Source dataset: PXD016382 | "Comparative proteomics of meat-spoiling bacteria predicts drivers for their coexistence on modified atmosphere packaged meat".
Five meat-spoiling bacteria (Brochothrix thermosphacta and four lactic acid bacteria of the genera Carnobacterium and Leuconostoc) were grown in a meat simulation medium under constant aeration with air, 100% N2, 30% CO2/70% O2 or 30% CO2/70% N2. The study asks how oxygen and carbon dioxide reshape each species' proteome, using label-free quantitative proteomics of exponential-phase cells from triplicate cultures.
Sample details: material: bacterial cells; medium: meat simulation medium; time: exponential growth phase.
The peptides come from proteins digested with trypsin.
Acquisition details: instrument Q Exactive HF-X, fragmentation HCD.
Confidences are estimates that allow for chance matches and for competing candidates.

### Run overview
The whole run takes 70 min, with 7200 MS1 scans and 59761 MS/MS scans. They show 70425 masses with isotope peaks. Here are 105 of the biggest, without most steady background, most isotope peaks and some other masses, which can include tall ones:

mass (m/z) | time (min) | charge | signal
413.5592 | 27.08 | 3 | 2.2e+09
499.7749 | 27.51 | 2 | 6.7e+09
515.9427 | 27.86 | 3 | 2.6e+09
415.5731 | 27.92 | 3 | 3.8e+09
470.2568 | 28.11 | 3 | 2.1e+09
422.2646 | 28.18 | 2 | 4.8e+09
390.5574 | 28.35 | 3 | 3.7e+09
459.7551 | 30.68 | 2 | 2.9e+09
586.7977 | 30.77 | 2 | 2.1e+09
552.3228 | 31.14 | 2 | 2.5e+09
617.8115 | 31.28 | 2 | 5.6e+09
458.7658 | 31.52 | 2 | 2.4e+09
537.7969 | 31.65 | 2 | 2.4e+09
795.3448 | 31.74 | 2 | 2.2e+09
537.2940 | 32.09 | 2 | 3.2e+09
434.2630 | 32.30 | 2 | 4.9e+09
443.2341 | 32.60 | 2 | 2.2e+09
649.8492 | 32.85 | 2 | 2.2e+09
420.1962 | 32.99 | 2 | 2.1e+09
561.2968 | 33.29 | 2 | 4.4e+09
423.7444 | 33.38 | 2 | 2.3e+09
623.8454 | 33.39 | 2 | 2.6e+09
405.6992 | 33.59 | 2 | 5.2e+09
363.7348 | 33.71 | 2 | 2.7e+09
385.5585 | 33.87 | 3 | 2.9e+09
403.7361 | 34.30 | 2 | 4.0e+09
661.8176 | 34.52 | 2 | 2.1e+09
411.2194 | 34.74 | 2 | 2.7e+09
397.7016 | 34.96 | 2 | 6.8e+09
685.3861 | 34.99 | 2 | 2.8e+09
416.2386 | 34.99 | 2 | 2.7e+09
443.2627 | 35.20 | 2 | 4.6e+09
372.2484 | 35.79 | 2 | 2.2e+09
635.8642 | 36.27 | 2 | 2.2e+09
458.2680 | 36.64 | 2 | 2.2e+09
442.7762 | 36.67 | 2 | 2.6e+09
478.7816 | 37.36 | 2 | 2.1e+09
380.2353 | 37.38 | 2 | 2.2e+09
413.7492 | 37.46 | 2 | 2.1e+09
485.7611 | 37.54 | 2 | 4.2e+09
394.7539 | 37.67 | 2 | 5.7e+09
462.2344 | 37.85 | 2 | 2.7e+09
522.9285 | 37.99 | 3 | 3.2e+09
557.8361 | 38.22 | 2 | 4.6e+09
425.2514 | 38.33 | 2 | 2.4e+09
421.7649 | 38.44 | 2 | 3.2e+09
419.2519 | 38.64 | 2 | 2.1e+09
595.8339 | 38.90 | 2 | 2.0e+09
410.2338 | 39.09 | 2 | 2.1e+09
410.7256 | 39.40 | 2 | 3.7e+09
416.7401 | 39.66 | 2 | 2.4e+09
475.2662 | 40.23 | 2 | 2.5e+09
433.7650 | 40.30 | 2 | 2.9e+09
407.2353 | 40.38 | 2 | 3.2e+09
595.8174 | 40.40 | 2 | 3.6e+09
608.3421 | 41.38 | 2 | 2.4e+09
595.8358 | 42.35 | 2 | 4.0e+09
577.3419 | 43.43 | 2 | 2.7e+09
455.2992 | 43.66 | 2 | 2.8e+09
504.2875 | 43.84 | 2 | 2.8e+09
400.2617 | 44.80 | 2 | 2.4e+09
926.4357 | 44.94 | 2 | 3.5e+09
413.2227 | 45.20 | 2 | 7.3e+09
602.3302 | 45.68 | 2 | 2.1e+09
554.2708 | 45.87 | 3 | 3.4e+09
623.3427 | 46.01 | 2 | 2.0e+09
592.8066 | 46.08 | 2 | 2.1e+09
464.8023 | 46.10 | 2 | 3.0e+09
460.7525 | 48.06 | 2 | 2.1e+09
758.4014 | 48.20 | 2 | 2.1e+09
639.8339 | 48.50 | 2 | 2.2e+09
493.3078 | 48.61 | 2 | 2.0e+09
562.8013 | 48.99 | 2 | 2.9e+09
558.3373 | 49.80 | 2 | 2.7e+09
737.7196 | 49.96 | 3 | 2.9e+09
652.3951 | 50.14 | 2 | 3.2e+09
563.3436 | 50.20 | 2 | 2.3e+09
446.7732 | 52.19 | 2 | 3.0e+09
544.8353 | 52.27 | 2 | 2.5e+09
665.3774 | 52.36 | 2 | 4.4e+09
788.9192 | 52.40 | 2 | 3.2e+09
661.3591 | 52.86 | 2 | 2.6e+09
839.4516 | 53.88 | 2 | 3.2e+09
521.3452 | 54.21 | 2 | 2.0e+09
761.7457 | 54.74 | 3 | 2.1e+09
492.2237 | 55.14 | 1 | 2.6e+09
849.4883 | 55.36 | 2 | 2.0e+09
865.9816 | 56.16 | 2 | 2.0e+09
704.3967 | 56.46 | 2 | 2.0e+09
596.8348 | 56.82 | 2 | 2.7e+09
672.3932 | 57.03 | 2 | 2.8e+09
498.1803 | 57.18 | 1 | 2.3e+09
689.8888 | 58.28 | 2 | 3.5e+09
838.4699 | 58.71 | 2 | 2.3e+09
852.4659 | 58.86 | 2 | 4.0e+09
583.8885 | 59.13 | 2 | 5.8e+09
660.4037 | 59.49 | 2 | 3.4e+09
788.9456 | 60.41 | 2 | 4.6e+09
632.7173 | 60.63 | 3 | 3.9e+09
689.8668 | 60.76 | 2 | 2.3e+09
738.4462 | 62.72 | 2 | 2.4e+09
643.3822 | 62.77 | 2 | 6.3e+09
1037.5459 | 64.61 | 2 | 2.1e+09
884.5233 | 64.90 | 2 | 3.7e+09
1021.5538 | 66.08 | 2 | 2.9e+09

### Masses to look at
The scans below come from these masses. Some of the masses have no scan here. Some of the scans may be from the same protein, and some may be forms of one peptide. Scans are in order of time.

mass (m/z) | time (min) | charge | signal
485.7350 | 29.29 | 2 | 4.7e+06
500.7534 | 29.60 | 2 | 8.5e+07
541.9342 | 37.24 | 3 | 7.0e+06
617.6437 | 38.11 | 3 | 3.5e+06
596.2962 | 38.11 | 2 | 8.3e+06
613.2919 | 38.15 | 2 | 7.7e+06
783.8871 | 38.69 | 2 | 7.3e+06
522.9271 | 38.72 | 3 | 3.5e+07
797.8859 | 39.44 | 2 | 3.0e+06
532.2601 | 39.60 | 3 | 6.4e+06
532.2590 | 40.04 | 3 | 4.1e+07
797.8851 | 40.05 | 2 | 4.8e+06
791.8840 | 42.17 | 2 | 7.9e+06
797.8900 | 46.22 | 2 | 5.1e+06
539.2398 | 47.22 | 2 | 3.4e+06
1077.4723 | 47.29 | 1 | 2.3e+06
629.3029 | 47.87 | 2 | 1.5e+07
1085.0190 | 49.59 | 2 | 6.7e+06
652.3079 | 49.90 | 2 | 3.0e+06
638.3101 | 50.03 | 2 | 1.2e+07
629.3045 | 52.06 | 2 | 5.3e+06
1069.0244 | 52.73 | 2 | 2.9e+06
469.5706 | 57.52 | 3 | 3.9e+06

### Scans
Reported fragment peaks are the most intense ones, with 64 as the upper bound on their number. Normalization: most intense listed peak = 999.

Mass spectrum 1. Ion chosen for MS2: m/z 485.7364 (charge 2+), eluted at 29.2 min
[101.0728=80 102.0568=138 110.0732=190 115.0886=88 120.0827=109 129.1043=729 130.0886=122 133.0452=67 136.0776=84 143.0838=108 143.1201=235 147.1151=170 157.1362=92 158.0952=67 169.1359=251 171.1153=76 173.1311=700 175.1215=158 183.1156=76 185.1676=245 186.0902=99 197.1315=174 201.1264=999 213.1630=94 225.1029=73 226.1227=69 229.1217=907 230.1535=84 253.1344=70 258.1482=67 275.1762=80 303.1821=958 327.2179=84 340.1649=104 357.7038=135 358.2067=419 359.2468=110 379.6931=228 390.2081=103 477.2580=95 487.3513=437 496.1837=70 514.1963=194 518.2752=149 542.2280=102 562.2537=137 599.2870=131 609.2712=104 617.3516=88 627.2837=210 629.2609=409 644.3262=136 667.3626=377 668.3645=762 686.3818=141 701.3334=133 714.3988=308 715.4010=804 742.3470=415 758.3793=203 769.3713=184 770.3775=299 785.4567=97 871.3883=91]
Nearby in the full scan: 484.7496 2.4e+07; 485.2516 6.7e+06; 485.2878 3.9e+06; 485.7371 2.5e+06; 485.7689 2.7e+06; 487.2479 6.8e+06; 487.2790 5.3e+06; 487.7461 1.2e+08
Candidates:
1. VEISSDSHP | 0.99
Protein: Large ribosomal subunit protein bL31B (rpmE2, A0A1D2LJ72)
Fragment assignments: 253.1344 -> y2 | 340.1649 -> y3 | 542.2280 -> y5 | 629.2609 -> y6 | 742.3470 -> y7 | 871.3883 -> y8 | 229.1217 -> b2 | 201.1264 -> a2 | 102.0568 -> Imm-E | 110.0732 -> Imm-H

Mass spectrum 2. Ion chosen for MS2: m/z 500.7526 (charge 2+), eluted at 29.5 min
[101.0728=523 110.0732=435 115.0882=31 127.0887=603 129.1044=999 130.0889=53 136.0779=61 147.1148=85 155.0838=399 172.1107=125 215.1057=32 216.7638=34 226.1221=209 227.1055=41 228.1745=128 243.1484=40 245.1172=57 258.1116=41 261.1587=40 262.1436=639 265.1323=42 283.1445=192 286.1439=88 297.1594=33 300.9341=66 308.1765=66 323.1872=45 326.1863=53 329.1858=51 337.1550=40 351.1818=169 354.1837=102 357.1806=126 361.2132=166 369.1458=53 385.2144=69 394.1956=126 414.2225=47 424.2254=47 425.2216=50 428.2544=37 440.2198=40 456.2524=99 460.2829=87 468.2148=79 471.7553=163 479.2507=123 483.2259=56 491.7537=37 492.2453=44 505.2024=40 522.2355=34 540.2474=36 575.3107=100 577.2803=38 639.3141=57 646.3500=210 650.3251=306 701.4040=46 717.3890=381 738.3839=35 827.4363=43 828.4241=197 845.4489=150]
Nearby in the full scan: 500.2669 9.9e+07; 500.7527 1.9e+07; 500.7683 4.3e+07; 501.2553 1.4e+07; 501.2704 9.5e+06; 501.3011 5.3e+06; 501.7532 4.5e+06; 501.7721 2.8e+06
Candidates:
1. (carb)-GIHPEYNK | 0.40
Protein: Large ribosomal subunit protein bL31B (rpmE2, A0A1D2LJ72), if the peptide is right
Fragment assignments: 147.1148 -> y1 | 261.1587 -> y2 | 424.2254 -> y3 | 650.3251 -> y5 | 394.1956 -> y6++ | 351.1818 -> b3 | 577.2803 -> b5 | 129.1044 -> y1-H2O | 130.0889 -> y1-NH3 | 243.1484 -> y2-H2O | 323.1872 -> a3 | 110.0732 -> Imm-H | 136.0779 -> Imm-Y

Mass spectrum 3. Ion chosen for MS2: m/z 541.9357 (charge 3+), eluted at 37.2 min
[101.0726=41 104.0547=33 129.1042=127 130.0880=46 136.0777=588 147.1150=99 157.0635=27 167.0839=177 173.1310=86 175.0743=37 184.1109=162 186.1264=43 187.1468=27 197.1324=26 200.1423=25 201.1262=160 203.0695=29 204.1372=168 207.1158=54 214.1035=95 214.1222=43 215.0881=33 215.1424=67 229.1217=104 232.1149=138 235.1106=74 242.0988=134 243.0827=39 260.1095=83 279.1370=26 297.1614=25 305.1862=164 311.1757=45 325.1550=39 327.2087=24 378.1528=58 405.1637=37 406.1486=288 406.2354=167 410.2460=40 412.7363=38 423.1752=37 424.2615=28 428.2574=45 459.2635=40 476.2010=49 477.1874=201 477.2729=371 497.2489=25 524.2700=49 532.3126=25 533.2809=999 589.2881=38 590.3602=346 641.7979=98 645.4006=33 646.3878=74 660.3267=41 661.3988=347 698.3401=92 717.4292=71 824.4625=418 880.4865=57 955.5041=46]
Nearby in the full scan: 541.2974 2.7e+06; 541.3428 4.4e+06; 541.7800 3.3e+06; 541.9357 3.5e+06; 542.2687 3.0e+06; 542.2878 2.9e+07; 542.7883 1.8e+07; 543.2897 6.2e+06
Candidates:
1. VEISSDSH(cam)PFYTGK | 0.35
Protein: Large ribosomal subunit protein bL31B (rpmE2, A0A1D2LJ72), if the peptide is right
Fragment assignments: 147.1150 -> y1 | 204.1372 -> y2 | 305.1862 -> y3 | 497.2489 -> y8++ | 641.7979 -> y11++ | 698.3401 -> y12++ | 229.1217 -> b2 | 129.1042 -> y1-H2O | 130.0880 -> y1-NH3 | 186.1264 -> y2-H2O | 201.1262 -> a2 | 136.0777 -> Imm-Y

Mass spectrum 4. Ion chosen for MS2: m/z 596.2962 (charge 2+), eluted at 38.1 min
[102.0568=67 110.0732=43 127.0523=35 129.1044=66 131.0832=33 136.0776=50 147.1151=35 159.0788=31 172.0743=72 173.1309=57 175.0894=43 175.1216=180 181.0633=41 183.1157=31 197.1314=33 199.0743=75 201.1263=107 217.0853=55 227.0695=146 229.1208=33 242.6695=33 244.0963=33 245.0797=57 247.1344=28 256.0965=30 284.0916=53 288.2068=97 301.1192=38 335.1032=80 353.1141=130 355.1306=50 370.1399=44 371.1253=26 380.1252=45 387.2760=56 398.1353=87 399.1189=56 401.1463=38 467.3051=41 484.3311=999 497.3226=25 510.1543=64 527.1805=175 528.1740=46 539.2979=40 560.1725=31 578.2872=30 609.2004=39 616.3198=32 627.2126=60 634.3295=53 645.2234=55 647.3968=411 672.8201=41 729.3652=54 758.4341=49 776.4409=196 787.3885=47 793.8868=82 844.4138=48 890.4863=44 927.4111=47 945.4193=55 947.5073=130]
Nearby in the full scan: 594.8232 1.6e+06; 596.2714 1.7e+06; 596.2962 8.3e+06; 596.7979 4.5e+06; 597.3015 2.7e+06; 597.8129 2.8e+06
Candidates:
1. EDGNEYPVIR | 0.99
Protein: Large ribosomal subunit protein bL31B (rpmE2, A0A1D2LJ72)
Fragment assignments: 175.1216 -> y1 | 288.2068 -> y2 | 387.2760 -> y3 | 484.3311 -> y4 | 647.3968 -> y5 | 776.4409 -> y6 | 890.4863 -> y7 | 947.5073 -> y8 | 245.0797 -> b2 | 467.3051 -> y4-NH3 | 758.4341 -> y6-H2O | 227.0695 -> b2-H2O | 284.0916 -> b3-H2O | 398.1353 -> b4-H2O | 399.1189 -> b4-NH3 | 527.1805 -> b5-H2O | 102.0568 -> a1 | 217.0853 -> a2 | 172.0743 -> int(GN) | 197.1314 -> int(PV) | 244.0963 -> int(NE) | 301.1192 -> int(GNE) | 136.0776 -> Imm-Y

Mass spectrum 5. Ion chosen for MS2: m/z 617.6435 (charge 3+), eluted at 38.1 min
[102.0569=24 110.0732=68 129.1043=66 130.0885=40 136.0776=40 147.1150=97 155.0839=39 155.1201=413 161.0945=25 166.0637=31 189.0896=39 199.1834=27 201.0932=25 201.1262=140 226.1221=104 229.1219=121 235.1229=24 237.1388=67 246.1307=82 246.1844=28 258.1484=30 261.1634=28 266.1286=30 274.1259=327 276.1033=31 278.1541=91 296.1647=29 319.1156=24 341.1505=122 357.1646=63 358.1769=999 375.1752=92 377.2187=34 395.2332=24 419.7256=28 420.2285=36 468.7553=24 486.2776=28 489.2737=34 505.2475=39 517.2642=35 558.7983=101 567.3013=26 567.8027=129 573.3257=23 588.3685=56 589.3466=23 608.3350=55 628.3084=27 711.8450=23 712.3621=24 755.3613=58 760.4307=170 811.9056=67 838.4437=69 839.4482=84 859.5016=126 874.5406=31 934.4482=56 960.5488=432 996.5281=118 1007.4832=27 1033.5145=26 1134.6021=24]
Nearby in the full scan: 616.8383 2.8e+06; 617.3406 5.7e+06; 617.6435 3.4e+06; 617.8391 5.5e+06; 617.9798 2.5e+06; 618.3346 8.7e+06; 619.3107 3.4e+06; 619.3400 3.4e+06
Candidates:
1. VEISSDSHPFYT(fo)GKQK | 0.30
2. VEISSDSHPFYTGK(fo)QK | 0.10
Protein: Large ribosomal subunit protein bL31B (rpmE2, A0A1D2LJ72), if the peptide is right
Fragment assignments, taking the likeliest candidate: 147.1150 -> y1 | 996.5281 -> y8 | 567.3013 -> y9++ | 711.8450 -> y12++ | 755.3613 -> y13++ | 811.9056 -> y14++ | 229.1219 -> b2 | 129.1043 -> y1-H2O | 130.0885 -> y1-NH3 | 258.1484 -> y2-NH3 | 934.4482 -> b9-H2O | 201.1262 -> a2 | 102.0569 -> Imm-E | 110.0732 -> Imm-H | 136.0776 -> Imm-Y

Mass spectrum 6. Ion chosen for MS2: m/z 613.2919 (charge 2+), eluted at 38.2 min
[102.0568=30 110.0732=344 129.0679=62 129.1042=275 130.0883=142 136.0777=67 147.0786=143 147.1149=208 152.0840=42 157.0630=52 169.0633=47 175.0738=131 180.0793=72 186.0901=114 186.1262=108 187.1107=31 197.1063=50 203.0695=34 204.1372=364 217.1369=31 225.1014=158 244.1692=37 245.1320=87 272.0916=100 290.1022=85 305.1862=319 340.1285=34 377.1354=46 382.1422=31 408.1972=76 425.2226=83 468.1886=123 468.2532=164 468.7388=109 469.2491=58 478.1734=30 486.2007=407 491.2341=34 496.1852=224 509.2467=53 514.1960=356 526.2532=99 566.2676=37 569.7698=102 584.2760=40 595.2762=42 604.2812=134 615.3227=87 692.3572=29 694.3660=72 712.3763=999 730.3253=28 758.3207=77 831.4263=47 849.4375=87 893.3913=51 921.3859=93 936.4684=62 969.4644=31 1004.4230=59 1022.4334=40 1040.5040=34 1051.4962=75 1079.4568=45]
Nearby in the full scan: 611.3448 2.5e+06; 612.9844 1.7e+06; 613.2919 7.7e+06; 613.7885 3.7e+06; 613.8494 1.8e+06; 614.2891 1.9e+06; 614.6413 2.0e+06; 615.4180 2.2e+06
Candidates:
1. SSDSHPFYTGK | 0.90
Protein: Large ribosomal subunit protein bL31B (rpmE2, A0A1D2LJ72)
Fragment assignments: 147.1149 -> y1 | 204.1372 -> y2 | 305.1862 -> y3 | 468.2532 -> y4 | 615.3227 -> y5 | 712.3763 -> y6 | 849.4375 -> y7 | 425.2226 -> y7++ | 936.4684 -> y8 | 468.7388 -> y8++ | 1051.4962 -> y9 | 526.2532 -> y9++ | 569.7698 -> y10++ | 175.0738 -> b2 | 290.1022 -> b3 | 377.1354 -> b4 | 514.1960 -> b5 | 758.3207 -> b7 | 921.3859 -> b8 | 1022.4334 -> b9 | 1079.4568 -> b10 | 129.1042 -> y1-H2O | 130.0883 -> y1-NH3 | 186.1262 -> y2-H2O | 187.1107 -> y2-NH3 | 694.3660 -> y6-H2O | 831.4263 -> y7-H2O | 157.0630 -> b2-H2O | 272.0916 -> b3-H2O | 496.1852 -> b5-H2O | 1004.4230 -> b9-H2O | 147.0786 -> a2 | 486.2007 -> a5 | 730.3253 -> a7 | 893.3913 -> a8 | 604.2812 -> precursor-H2O++ | 197.1063 -> int(SH-CO) | 203.0695 -> int(SD) | 217.1369 -> int(PF-CO) | 225.1014 -> int(SH) | 245.1320 -> int(PF) | 340.1285 -> int(DSH) | 408.1972 -> int(PFY) | 509.2467 -> int(PFYT) | 566.2676 -> int(PFYTG) | 110.0732 -> Imm-H | 136.0777 -> Imm-Y

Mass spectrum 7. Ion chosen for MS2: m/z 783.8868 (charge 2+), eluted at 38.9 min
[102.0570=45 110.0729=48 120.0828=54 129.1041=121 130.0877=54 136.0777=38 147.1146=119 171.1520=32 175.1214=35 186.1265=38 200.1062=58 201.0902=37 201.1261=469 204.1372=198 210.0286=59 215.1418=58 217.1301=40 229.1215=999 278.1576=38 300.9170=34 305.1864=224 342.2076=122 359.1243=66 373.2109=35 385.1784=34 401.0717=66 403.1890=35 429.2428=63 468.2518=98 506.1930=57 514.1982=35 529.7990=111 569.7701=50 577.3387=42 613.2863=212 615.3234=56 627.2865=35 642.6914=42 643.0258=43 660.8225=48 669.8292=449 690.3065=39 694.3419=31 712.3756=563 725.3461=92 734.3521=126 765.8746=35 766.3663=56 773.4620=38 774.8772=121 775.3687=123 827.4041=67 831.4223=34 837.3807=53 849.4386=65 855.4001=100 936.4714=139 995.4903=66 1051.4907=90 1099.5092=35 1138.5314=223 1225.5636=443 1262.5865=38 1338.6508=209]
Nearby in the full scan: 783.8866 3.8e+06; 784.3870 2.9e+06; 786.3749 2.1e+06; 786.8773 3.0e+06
Relative to scan 6, this peptide measures about 341.19 Da heavier. Recurring here: that scan's y3, y4, y5, y6, y7, y8, y9 and y10++. Moved by the same mass: that scan's b5 to 855.4001 (b8 here), b8 to 1262.5865 (b11 here).
Candidates:
1. VEISSDSHPFYTGK | 0.99
Protein: Large ribosomal subunit protein bL31B (rpmE2, A0A1D2LJ72)
Fragment assignments: 147.1146 -> y1 | 204.1372 -> y2 | 305.1864 -> y3 | 468.2518 -> y4 | 615.3234 -> y5 | 712.3756 -> y6 | 849.4386 -> y7 | 936.4714 -> y8 | 1051.4907 -> y9 | 1138.5314 -> y10 | 569.7701 -> y10++ | 1225.5636 -> y11 | 613.2863 -> y11++ | 1338.6508 -> y12 | 669.8292 -> y12++ | 734.3521 -> y13++ | 229.1215 -> b2 | 342.2076 -> b3 | 429.2428 -> b4 | 855.4001 -> b8 | 1262.5865 -> b11 | 129.1041 -> y1-H2O | 130.0877 -> y1-NH3 | 186.1265 -> y2-H2O | 831.4223 -> y7-H2O | 660.8225 -> y12-H2O++ | 725.3461 -> y13-H2O++ | 837.3807 -> b8-H2O | 201.1261 -> a2 | 827.4041 -> a8 | 774.8772 -> precursor-H2O++ | 775.3687 -> precursor-NH3++ | 403.1890 -> int(ISSD) | 102.0570 -> Imm-E | 110.0729 -> Imm-H | 120.0828 -> Imm-F | 136.0777 -> Imm-Y

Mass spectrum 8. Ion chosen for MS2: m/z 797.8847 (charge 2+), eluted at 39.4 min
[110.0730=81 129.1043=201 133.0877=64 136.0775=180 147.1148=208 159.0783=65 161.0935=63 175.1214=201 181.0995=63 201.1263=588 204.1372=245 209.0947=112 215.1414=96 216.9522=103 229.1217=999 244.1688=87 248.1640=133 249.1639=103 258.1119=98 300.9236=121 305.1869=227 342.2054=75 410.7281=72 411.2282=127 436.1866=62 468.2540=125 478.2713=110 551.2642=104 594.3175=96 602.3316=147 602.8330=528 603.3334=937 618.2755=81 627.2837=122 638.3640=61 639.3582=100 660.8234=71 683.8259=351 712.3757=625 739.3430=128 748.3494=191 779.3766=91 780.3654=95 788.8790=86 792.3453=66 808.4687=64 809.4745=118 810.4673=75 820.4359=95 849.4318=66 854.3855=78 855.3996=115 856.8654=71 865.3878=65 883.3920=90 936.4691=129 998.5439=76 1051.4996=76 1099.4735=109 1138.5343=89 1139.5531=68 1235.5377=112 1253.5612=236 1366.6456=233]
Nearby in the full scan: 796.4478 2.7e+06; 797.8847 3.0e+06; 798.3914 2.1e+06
Compared with scan 7, the neutral mass is about 28.00 Da heavier. The peaks in common include that scan's y2, y3, y4, y6, y7, y8, y9 and y10. Moved by the same mass, divided by the ion's charge: scan 7's b8 to 883.3920, y11 to 1253.5612, y11++ to 627.2837, y12 to 1366.6456, y12++ to 683.8259.
Candidates:
1. VEIS(fo)SDSHPFYTGK | 0.70
2. VEISS(fo)DSHPFYTGK | 0.20
Protein: Large ribosomal subunit protein bL31B (rpmE2, A0A1D2LJ72)
Fragment assignments, taking the likeliest candidate: 147.1148 -> y1 | 204.1372 -> y2 | 305.1869 -> y3 | 468.2540 -> y4 | 712.3757 -> y6 | 849.4318 -> y7 | 936.4691 -> y8 | 1051.4996 -> y9 | 1138.5343 -> y10 | 1253.5612 -> y11 | 627.2837 -> y11++ | 1366.6456 -> y12 | 683.8259 -> y12++ | 748.3494 -> y13++ | 229.1217 -> b2 | 342.2054 -> b3 | 883.3920 -> b8 | 129.1043 -> y1-H2O | 618.2755 -> y11-H2O++ | 739.3430 -> y13-H2O++ | 865.3878 -> b8-H2O | 201.1263 -> a2 | 855.3996 -> a8 | 788.8790 -> precursor-H2O++ | 159.0783 -> int(TG) | 110.0730 -> Imm-H | 136.0775 -> Imm-Y

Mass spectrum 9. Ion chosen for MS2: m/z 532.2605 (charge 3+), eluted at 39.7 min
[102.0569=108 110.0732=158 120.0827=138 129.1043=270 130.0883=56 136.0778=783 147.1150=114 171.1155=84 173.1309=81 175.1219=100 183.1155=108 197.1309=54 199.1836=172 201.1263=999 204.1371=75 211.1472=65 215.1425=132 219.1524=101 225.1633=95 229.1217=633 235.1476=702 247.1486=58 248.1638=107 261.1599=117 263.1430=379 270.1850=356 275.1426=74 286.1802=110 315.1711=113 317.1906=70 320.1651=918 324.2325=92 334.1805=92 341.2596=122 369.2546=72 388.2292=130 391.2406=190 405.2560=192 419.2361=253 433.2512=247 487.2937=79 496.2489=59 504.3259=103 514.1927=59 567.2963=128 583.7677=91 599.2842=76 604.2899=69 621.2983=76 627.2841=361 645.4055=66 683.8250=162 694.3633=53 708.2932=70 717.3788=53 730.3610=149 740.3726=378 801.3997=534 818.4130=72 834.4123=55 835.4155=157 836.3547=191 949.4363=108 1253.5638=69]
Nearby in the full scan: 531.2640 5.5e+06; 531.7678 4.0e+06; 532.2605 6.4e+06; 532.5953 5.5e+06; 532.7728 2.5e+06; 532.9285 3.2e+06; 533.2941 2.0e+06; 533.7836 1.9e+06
Compared with scan 7, this peptide measures about 28.00 Da heavier. The peaks in common include scan 7's b2, y1 and y2. Moved by the same mass, divided by the ion's charge: scan 7's y4 to 496.2489, y6 to 740.3726, y10++ to 583.7677, y11 to 1253.5638, y11++ to 627.2841.
Candidates:
1. VEISSDSHPFYT(fo)GK | 0.90
Protein: Large ribosomal subunit protein bL31B (rpmE2, A0A1D2LJ72)
Fragment assignments: 147.1150 -> y1 | 204.1371 -> y2 | 496.2489 -> y4 | 740.3726 -> y6 | 583.7677 -> y10++ | 1253.5638 -> y11 | 627.2841 -> y11++ | 683.8250 -> y12++ | 229.1217 -> b2 | 129.1043 -> y1-H2O | 130.0883 -> y1-NH3 | 315.1711 -> y3-H2O | 201.1263 -> a2 | 102.0569 -> Imm-E | 110.0732 -> Imm-H | 120.0827 -> Imm-F | 136.0778 -> Imm-Y

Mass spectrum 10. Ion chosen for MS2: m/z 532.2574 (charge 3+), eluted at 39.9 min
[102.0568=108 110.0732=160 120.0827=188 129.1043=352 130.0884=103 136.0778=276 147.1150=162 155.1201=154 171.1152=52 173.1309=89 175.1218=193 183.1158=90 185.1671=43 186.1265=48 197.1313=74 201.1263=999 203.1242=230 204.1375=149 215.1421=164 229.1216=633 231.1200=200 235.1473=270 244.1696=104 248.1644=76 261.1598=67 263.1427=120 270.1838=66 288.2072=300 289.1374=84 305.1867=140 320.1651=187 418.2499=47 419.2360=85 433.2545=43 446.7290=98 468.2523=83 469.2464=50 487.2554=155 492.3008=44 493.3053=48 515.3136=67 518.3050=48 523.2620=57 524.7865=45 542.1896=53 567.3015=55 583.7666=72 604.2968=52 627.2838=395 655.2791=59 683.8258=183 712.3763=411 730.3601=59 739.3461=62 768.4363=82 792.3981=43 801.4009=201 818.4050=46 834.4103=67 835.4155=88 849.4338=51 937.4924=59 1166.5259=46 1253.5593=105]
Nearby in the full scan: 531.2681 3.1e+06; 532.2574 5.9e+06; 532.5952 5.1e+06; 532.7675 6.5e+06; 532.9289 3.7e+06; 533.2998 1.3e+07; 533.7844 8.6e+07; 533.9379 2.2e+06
Candidates:
1. VEISSDS(fo)HPFYTGK | 0.45
2. VEISS(fo)DSHPFYTGK | 0.45
Protein: Large ribosomal subunit protein bL31B (rpmE2, A0A1D2LJ72)
Fragment assignments, taking the likeliest candidate: 147.1150 -> y1 | 204.1375 -> y2 | 305.1867 -> y3 | 468.2523 -> y4 | 712.3763 -> y6 | 849.4338 -> y7 | 1166.5259 -> y10 | 583.7666 -> y10++ | 1253.5593 -> y11 | 627.2838 -> y11++ | 683.8258 -> y12++ | 229.1216 -> b2 | 129.1043 -> y1-H2O | 130.0884 -> y1-NH3 | 186.1265 -> y2-H2O | 739.3461 -> y13-H2O++ | 201.1263 -> a2 | 102.0568 -> Imm-E | 110.0732 -> Imm-H | 120.0827 -> Imm-F | 136.0778 -> Imm-Y

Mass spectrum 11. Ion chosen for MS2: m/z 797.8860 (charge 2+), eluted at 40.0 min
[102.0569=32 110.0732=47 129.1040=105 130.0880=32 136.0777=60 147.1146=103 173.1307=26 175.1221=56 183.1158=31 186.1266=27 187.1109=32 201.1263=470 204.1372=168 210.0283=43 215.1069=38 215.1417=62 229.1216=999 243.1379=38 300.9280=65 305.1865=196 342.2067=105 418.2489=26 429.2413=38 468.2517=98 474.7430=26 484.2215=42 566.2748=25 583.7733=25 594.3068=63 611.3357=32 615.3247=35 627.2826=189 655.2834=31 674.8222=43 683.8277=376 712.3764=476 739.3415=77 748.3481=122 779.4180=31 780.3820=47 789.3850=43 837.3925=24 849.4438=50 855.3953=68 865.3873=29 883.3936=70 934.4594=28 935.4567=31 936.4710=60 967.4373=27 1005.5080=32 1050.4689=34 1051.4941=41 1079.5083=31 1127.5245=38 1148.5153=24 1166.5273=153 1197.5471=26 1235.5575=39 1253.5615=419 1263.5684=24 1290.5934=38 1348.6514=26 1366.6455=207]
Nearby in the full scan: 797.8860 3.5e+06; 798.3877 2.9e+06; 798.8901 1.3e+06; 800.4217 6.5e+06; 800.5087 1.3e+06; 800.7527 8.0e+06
Same neutral mass as scan 9, at another charge and at about the same time. A modification may sit on another residue here, which would move the fragments between the two sites. Recurring here: scan 9's b2, y1, y2, y10++, y11, y11++ and y12++.
Candidates:
1. VEISS(fo)DSHPFYTGK | 0.90
Protein: Large ribosomal subunit protein bL31B (rpmE2, A0A1D2LJ72)
Fragment assignments: 147.1146 -> y1 | 204.1372 -> y2 | 305.1865 -> y3 | 468.2517 -> y4 | 615.3247 -> y5 | 712.3764 -> y6 | 849.4438 -> y7 | 936.4710 -> y8 | 1051.4941 -> y9 | 1166.5273 -> y10 | 583.7733 -> y10++ | 1253.5615 -> y11 | 627.2826 -> y11++ | 1366.6455 -> y12 | 683.8277 -> y12++ | 748.3481 -> y13++ | 229.1216 -> b2 | 342.2067 -> b3 | 429.2413 -> b4 | 883.3936 -> b8 | 1127.5245 -> b10 | 1290.5934 -> b11 | 129.1040 -> y1-H2O | 130.0880 -> y1-NH3 | 186.1266 -> y2-H2O | 187.1109 -> y2-NH3 | 1148.5153 -> y10-H2O | 1235.5575 -> y11-H2O | 674.8222 -> y12-H2O++ | 739.3415 -> y13-H2O++ | 865.3873 -> b8-H2O | 201.1263 -> a2 | 855.3953 -> a8 | 215.1417 -> int(EI-CO) | 243.1379 -> int(EI) | 102.0569 -> Imm-E | 110.0732 -> Imm-H | 136.0777 -> Imm-Y

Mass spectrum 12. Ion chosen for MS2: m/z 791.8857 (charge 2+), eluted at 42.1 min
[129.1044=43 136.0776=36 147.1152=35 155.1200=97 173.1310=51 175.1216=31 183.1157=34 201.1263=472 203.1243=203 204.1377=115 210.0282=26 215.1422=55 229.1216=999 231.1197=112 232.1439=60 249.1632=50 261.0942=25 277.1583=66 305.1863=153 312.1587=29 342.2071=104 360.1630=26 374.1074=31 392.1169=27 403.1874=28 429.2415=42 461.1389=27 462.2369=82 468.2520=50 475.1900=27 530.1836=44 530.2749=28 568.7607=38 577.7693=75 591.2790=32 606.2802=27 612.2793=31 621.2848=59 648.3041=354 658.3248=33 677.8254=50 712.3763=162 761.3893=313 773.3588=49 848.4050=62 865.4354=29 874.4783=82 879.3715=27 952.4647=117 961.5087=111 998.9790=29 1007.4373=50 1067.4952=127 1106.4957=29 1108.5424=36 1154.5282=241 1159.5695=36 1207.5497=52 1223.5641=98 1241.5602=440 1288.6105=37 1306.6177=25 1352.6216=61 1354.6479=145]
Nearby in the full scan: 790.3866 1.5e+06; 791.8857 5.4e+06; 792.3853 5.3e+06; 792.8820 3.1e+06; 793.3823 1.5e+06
Relative to scan 7, the neutral mass is about 16.00 Da heavier. The peaks in common include scan 7's b2, b3, b4, y1, y2, y3, y4 and y6. Moved by the same mass, divided by the ion's charge: scan 7's y7 to 865.4354, y8 to 952.4647, y9 to 1067.4952, y10 to 1154.5282, y10++ to 577.7693.
Candidates:
1. VEISSDSH(ox)PFYTGK | 0.90
Protein: Large ribosomal subunit protein bL31B (rpmE2, A0A1D2LJ72)
Fragment assignments: 147.1152 -> y1 | 204.1377 -> y2 | 305.1863 -> y3 | 468.2520 -> y4 | 712.3763 -> y6 | 865.4354 -> y7 | 952.4647 -> y8 | 1067.4952 -> y9 | 1154.5282 -> y10 | 577.7693 -> y10++ | 1241.5602 -> y11 | 621.2848 -> y11++ | 1354.6479 -> y12 | 677.8254 -> y12++ | 229.1216 -> b2 | 342.2071 -> b3 | 429.2415 -> b4 | 129.1044 -> y1-H2O | 848.4050 -> y7-NH3 | 568.7607 -> y10-H2O++ | 612.2793 -> y11-H2O++ | 201.1263 -> a2 | 403.1874 -> int(ISSD) | 136.0776 -> Imm-Y

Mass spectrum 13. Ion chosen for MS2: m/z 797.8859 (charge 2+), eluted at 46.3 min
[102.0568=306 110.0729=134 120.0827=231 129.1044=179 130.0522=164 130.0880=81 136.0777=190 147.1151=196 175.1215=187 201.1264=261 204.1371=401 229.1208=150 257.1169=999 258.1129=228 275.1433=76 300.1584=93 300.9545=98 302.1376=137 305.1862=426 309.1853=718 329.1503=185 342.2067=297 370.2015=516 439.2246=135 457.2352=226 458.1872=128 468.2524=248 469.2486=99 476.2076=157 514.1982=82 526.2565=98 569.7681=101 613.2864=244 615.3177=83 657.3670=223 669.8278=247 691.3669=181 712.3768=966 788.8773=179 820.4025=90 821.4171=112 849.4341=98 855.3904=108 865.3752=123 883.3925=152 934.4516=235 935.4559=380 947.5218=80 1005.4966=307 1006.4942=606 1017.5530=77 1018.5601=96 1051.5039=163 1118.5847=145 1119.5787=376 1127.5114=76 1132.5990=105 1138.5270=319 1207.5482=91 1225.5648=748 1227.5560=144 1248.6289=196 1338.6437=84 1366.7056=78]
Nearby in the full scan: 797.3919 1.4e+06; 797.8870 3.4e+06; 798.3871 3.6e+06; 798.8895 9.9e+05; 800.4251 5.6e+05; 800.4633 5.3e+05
The same precursor as scan 11, but 6 min later. A modification may sit on another residue here, which would move the fragments between the two sites. Shared peaks include that scan's y1, y2, y3, y4, y5, y6, y7 and y9.
Candidates:
1. (fo)-VEISSDSHPFYTGK | 0.85
Protein: Large ribosomal subunit protein bL31B (rpmE2, A0A1D2LJ72)
Fragment assignments: 147.1151 -> y1 | 204.1371 -> y2 | 305.1862 -> y3 | 468.2524 -> y4 | 615.3177 -> y5 | 712.3768 -> y6 | 849.4341 -> y7 | 1051.5039 -> y9 | 1138.5270 -> y10 | 569.7681 -> y10++ | 1225.5648 -> y11 | 613.2864 -> y11++ | 1338.6437 -> y12 | 669.8278 -> y12++ | 257.1169 -> b2 | 370.2015 -> b3 | 457.2352 -> b4 | 883.3925 -> b8 | 1127.5114 -> b10 | 129.1044 -> y1-H2O | 130.0880 -> y1-NH3 | 1207.5482 -> y11-H2O | 439.2246 -> b4-H2O | 526.2565 -> b5-H2O | 865.3752 -> b8-H2O | 229.1208 -> a2 | 342.2067 -> a3 | 855.3904 -> a8 | 788.8773 -> precursor-H2O++ | 201.1264 -> int(IS) | 102.0568 -> Imm-E | 110.0729 -> Imm-H | 120.0827 -> Imm-F | 136.0777 -> Imm-Y

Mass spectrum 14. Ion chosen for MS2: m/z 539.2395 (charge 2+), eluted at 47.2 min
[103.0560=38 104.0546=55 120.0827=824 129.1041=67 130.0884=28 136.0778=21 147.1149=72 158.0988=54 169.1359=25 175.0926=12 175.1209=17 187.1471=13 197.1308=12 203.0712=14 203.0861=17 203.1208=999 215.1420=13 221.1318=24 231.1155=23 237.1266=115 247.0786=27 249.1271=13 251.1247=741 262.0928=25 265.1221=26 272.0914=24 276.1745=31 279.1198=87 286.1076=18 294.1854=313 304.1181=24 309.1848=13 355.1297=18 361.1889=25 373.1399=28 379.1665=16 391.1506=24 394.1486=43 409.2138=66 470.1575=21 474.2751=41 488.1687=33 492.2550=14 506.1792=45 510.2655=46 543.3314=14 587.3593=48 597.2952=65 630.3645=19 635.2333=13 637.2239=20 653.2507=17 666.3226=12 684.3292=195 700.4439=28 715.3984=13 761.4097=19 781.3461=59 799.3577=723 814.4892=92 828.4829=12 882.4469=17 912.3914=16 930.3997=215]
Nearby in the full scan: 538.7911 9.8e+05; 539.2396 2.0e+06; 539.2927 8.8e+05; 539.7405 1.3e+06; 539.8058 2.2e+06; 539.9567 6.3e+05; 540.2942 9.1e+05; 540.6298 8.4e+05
Candidates:
1. FMDSSTDFK | 0.99
Protein: Large ribosomal subunit protein bL31B (rpmE2, A0A1D2LJ72)
Fragment assignments: 147.1149 -> y1 | 294.1854 -> y2 | 409.2138 -> y3 | 510.2655 -> y4 | 597.2952 -> y5 | 684.3292 -> y6 | 799.3577 -> y7 | 930.3997 -> y8 | 279.1198 -> b2 | 394.1486 -> b3 | 129.1041 -> y1-H2O | 130.0884 -> y1-NH3 | 276.1745 -> y2-H2O | 492.2550 -> y4-H2O | 666.3226 -> y6-H2O | 781.3461 -> y7-H2O | 912.3914 -> y8-H2O | 251.1247 -> a2 | 203.0712 -> int(DS) | 247.0786 -> int(MD) | 286.1076 -> int(STD-H2O) | 304.1181 -> int(STD) | 391.1506 -> int(DSST) | 104.0546 -> Imm-M | 120.0827 -> Imm-F

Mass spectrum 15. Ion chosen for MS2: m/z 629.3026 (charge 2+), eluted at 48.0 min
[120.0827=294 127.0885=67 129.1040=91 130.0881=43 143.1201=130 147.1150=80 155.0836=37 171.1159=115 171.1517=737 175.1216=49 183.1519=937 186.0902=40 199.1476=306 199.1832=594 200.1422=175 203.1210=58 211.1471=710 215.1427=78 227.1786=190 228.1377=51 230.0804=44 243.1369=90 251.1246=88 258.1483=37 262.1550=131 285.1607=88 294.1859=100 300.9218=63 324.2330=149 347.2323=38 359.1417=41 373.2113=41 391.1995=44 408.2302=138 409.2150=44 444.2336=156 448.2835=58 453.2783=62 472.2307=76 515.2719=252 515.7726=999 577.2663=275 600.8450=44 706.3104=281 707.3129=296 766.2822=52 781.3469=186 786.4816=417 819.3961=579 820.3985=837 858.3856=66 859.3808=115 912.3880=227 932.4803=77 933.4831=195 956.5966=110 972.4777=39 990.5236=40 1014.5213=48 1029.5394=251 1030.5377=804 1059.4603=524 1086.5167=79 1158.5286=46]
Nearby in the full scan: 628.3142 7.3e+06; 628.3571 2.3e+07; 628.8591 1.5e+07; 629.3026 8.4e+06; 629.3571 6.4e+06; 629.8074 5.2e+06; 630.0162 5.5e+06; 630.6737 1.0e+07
Candidates:
1. VVFMD(-h2o)SSTDFK | 0.30
2. VVFMDSST(-h2o)DFK | 0.20
3. VVFMDS(-h2o)STDFK | 0.15
4. VVFMDSS(-h2o)TDFK | 0.15
Protein: Large ribosomal subunit protein bL31B (rpmE2, A0A1D2LJ72), if the peptide is right
Fragment assignments, taking the likeliest candidate: 147.1150 -> y1 | 294.1859 -> y2 | 409.2150 -> y3 | 781.3469 -> y7 | 912.3880 -> y8 | 1059.4603 -> y9 | 1158.5286 -> y10 | 199.1476 -> b2 | 129.1040 -> y1-H2O | 130.0881 -> y1-NH3 | 391.1995 -> y3-H2O | 171.1517 -> a2 | 120.0827 -> Imm-F

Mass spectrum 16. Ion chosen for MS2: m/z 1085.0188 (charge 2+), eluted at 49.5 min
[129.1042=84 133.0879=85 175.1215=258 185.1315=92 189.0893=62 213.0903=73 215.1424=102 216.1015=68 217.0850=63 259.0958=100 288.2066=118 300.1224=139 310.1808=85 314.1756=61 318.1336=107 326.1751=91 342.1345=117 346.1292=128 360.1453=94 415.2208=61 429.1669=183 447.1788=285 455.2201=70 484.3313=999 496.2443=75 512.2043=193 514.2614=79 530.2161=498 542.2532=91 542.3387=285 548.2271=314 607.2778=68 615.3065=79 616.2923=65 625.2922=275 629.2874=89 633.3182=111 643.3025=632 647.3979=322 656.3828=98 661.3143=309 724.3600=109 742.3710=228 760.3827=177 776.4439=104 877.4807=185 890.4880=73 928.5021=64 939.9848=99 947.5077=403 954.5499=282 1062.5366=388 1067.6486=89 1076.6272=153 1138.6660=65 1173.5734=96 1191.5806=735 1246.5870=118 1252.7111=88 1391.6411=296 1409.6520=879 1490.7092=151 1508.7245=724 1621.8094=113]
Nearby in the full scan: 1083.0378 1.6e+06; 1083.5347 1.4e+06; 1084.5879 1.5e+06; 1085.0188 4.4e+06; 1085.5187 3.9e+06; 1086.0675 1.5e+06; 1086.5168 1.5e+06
Against scan 4, this peptide measures about 977.45 Da heavier. The peaks in common include that scan's y1, y2, y4, y5, y6, y7 and y8.
Candidates:
1. TSEETIVW(diox)EDGNEYPVIR | 0.90
Protein: Large ribosomal subunit protein bL31B (rpmE2, A0A1D2LJ72)
Fragment assignments: 175.1215 -> y1 | 288.2066 -> y2 | 484.3313 -> y4 | 647.3979 -> y5 | 776.4439 -> y6 | 890.4880 -> y7 | 947.5077 -> y8 | 1062.5366 -> y9 | 1191.5806 -> y10 | 1409.6520 -> y11 | 1508.7245 -> y12 | 1621.8094 -> y13 | 189.0893 -> b2 | 318.1336 -> b3 | 447.1788 -> b4 | 548.2271 -> b5 | 661.3143 -> b6 | 760.3827 -> b7 | 1173.5734 -> y10-H2O | 1391.6411 -> y11-H2O | 1490.7092 -> y12-H2O | 300.1224 -> b3-H2O | 429.1669 -> b4-H2O | 530.2161 -> b5-H2O | 643.3025 -> b6-H2O | 742.3710 -> b7-H2O | 633.3182 -> a6 | 215.1424 -> int(TI) | 217.0850 -> int(SE) | 259.0958 -> int(EE) | 342.1345 -> int(EET-H2O) | 346.1292 -> int(SEE) | 360.1453 -> int(EET)

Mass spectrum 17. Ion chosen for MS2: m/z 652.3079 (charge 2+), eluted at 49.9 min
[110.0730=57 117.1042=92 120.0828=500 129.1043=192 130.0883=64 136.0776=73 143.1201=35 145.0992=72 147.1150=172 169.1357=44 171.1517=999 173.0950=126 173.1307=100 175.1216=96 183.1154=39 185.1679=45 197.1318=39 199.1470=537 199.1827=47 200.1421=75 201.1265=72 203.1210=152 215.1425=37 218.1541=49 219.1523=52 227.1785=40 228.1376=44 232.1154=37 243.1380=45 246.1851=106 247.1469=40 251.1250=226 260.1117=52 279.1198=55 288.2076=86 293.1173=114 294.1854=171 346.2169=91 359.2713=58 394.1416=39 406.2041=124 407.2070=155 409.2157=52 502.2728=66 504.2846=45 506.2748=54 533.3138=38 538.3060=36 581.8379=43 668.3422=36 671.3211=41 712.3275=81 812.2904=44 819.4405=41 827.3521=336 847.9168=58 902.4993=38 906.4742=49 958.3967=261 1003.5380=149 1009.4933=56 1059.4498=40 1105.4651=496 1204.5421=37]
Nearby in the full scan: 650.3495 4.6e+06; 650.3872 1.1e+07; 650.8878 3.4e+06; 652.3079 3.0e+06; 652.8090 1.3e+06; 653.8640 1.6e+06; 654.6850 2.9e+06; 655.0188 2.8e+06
Candidates:
1. VVFMDS(fo)STDFK | 0.40
2. VVFMDSS(fo)TDFK | 0.35
3. VVFMDSST(fo)DFK | 0.15
Protein: Large ribosomal subunit protein bL31B (rpmE2, A0A1D2LJ72)
Fragment assignments, taking the likeliest candidate: 147.1150 -> y1 | 294.1854 -> y2 | 409.2157 -> y3 | 712.3275 -> y6 | 827.3521 -> y7 | 958.3967 -> y8 | 1105.4651 -> y9 | 1204.5421 -> y10 | 199.1470 -> b2 | 346.2169 -> b3 | 129.1043 -> y1-H2O | 130.0883 -> y1-NH3 | 171.1517 -> a2 | 219.1523 -> int(VF-CO) | 247.1469 -> int(VF) | 251.1250 -> int(FM-CO) | 279.1198 -> int(FM) | 120.0828 -> Imm-F

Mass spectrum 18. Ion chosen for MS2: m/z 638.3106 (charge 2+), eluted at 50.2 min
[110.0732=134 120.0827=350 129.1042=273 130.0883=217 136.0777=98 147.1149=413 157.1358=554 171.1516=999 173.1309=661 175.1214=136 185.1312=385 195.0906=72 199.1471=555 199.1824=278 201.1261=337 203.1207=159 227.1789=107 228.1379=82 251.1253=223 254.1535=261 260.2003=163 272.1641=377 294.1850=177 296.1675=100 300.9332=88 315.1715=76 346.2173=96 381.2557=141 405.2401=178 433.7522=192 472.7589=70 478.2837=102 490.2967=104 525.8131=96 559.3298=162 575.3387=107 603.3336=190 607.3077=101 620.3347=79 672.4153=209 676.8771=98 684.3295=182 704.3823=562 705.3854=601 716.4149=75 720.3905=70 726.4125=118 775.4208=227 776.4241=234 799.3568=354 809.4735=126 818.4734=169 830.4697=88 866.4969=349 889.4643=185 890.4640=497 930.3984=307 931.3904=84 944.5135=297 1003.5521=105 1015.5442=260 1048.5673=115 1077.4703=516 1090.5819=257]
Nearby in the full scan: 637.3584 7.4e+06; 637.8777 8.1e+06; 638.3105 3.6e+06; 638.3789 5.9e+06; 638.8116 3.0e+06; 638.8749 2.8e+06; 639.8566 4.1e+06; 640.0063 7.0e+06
Relative to scan 14, the neutral mass is about 198.14 Da heavier. Shared peaks include that scan's y1, y2, y6, y7 and y8.
Candidates:
1. VVFMDSSTDFK | 0.99
Protein: Large ribosomal subunit protein bL31B (rpmE2, A0A1D2LJ72)
Fragment assignments: 147.1149 -> y1 | 294.1850 -> y2 | 684.3295 -> y6 | 799.3568 -> y7 | 930.3984 -> y8 | 1077.4703 -> y9 | 199.1471 -> b2 | 346.2173 -> b3 | 129.1042 -> y1-H2O | 130.0883 -> y1-NH3 | 171.1516 -> a2 | 120.0827 -> Imm-F
Apparently also in the isolation window: ALSLNAPEGFVR [z=2] - 175.1214 -> y1 | 185.1312 -> b2 | 272.1641 -> b3 | 478.2837 -> y4 | 704.3823 -> y6 | 775.4208 -> y7 | 889.4643 -> y8

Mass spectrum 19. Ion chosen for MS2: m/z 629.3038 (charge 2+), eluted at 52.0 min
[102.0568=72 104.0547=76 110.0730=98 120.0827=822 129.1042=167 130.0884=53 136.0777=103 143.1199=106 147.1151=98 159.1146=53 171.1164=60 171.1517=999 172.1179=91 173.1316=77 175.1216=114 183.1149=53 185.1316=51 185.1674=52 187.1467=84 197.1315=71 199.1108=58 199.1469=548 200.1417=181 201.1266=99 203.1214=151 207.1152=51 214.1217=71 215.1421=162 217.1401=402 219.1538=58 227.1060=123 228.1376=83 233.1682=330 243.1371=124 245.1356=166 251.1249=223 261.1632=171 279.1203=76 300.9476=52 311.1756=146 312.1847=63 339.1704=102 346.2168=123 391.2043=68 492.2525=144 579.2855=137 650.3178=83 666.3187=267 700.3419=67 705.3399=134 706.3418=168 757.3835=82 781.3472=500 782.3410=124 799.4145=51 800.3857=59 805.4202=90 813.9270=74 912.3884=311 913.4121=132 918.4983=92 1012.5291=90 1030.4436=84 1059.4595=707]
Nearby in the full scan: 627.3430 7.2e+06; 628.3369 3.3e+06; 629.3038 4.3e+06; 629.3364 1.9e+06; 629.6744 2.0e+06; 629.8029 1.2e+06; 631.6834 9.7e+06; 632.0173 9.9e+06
Relative to scan 18, this peptide measures about 18.01 Da lighter. Recurring here: scan 18's b2, b3 and y1. Shifted by that mass: scan 18's y6 to 666.3187, y7 to 781.3472, y8 to 912.3884, y9 to 1059.4595.
Candidates:
1. VVFMDSSTD(-h2o)FK | 0.80
2. VVFMDSST(-h2o)DFK | 0.10
Protein: Large ribosomal subunit protein bL31B (rpmE2, A0A1D2LJ72)
Fragment assignments, taking the likeliest candidate: 147.1151 -> y1 | 391.2043 -> y3 | 492.2525 -> y4 | 579.2855 -> y5 | 666.3187 -> y6 | 781.3472 -> y7 | 912.3884 -> y8 | 1059.4595 -> y9 | 199.1469 -> b2 | 346.2168 -> b3 | 129.1042 -> y1-H2O | 130.0884 -> y1-NH3 | 171.1517 -> a2 | 251.1249 -> int(FM-CO) | 279.1203 -> int(FM) | 104.0547 -> Imm-M | 120.0827 -> Imm-F

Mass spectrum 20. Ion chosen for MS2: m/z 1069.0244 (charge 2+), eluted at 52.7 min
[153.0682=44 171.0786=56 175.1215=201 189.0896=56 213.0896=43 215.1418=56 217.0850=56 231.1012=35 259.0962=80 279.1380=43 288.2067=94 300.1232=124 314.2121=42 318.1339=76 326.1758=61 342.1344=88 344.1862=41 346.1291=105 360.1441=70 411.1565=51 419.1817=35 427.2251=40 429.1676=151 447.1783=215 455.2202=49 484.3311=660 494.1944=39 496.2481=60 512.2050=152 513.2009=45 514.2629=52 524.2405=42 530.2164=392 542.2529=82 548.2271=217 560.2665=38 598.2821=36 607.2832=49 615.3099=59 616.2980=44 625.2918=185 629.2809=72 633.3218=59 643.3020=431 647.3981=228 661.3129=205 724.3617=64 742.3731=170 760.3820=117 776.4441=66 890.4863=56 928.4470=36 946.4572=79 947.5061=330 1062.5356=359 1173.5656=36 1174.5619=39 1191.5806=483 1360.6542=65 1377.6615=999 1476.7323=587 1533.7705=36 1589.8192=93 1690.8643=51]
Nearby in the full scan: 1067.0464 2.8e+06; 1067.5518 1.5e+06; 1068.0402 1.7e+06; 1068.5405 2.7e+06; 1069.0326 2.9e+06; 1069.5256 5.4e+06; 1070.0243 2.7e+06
Against scan 16, the neutral mass is about 31.99 Da lighter. The peaks in common include scan 16's y2, y4, y5, y6, y7, y8, y9 and y10. Shifted by that mass: that scan's y11 to 1377.6615, y12 to 1476.7323, y13 to 1589.8192.
Candidates:
1. TSEETIVWEDGNEYPVIR | 0.99
Protein: Large ribosomal subunit protein bL31B (rpmE2, A0A1D2LJ72)
Fragment assignments: 175.1215 -> y1 | 288.2067 -> y2 | 484.3311 -> y4 | 647.3981 -> y5 | 776.4441 -> y6 | 890.4863 -> y7 | 947.5061 -> y8 | 1062.5356 -> y9 | 1191.5806 -> y10 | 1377.6615 -> y11 | 1476.7323 -> y12 | 1589.8192 -> y13 | 1690.8643 -> y14 | 189.0896 -> b2 | 318.1339 -> b3 | 447.1783 -> b4 | 548.2271 -> b5 | 661.3129 -> b6 | 760.3820 -> b7 | 946.4572 -> b8 | 1173.5656 -> y10-H2O | 1174.5619 -> y10-NH3 | 171.0786 -> b2-H2O | 300.1232 -> b3-H2O | 429.1676 -> b4-H2O | 530.2164 -> b5-H2O | 643.3020 -> b6-H2O | 742.3731 -> b7-H2O | 928.4470 -> b8-H2O | 419.1817 -> a4 | 633.3218 -> a6 | 213.0896 -> int(ET-H2O) | 215.1418 -> int(TI) | 217.0850 -> int(SE) | 231.1012 -> int(ET) | 259.0962 -> int(EE) | 314.2121 -> int(TIV) | 326.1758 -> int(ETI-H2O) | 342.1344 -> int(EET-H2O) | 344.1862 -> int(ETI) | 346.1291 -> int(SEE) | 360.1441 -> int(EET)

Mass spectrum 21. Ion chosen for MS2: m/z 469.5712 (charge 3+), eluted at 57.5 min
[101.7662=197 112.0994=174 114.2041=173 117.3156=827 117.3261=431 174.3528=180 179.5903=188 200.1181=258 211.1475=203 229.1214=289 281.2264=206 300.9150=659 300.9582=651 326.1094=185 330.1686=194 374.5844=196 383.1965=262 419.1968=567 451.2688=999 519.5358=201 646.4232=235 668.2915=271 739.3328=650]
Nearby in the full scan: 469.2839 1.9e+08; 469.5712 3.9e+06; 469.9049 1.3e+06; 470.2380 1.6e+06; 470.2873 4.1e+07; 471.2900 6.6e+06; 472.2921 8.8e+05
Candidates: no reliable match

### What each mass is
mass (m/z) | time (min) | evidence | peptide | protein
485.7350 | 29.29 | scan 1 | VEISSDSHP | rpmE2
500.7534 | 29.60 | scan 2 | (carb)-GIHPEYNK (only a guess) | rpmE2, if the peptide is right
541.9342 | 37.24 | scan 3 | VEISSDSH(cam)PFYTGK (only a guess) | rpmE2, if the peptide is right
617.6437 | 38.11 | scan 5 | VEISSDSHPFYT(fo)GKQK (only a guess) | rpmE2, if the peptide is right
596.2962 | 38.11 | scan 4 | EDGNEYPVIR | rpmE2
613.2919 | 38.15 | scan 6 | SSDSHPFYTGK | rpmE2
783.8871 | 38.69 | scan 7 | VEISSDSHPFYTGK | rpmE2
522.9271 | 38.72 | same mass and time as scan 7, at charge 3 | VEISSDSHPFYTGK | rpmE2
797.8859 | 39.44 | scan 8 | VEIS(fo)SDSHPFYTGK (site uncertain) | rpmE2
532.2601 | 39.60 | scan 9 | VEISSDSHPFYT(fo)GK | rpmE2
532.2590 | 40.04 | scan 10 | VEISSDS(fo)HPFYTGK (site uncertain) | rpmE2
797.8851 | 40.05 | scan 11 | VEISS(fo)DSHPFYTGK | rpmE2
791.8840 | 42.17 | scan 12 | VEISSDSH(ox)PFYTGK | rpmE2
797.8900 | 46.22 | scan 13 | (fo)-VEISSDSHPFYTGK | rpmE2
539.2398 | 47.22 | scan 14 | FMDSSTDFK | rpmE2
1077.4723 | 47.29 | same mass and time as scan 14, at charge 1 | FMDSSTDFK | rpmE2
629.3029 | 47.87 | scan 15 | VVFMD(-h2o)SSTDFK (only a guess) | rpmE2, if the peptide is right
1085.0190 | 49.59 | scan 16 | TSEETIVW(diox)EDGNEYPVIR | rpmE2
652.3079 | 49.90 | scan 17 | VVFMDS(fo)STDFK (site uncertain) | rpmE2
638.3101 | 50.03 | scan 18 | VVFMDSSTDFK | rpmE2
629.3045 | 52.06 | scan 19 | VVFMDSSTD(-h2o)FK (site uncertain) | rpmE2
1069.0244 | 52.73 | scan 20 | TSEETIVWEDGNEYPVIR | rpmE2
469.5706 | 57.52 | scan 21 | not assigned | -

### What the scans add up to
- Scans 1, 4, 6, 7, 8, 9, 10, 11, 12, 13, 14, 16, 17, 18, 19 and 20: 7 peptides of Large ribosomal subunit protein bL31B (rpmE2, A0A1D2LJ72). These scans cover residues 12-22 and 30-61 of its 81 residues. Scans 2, 3, 5 and 15 may belong here too.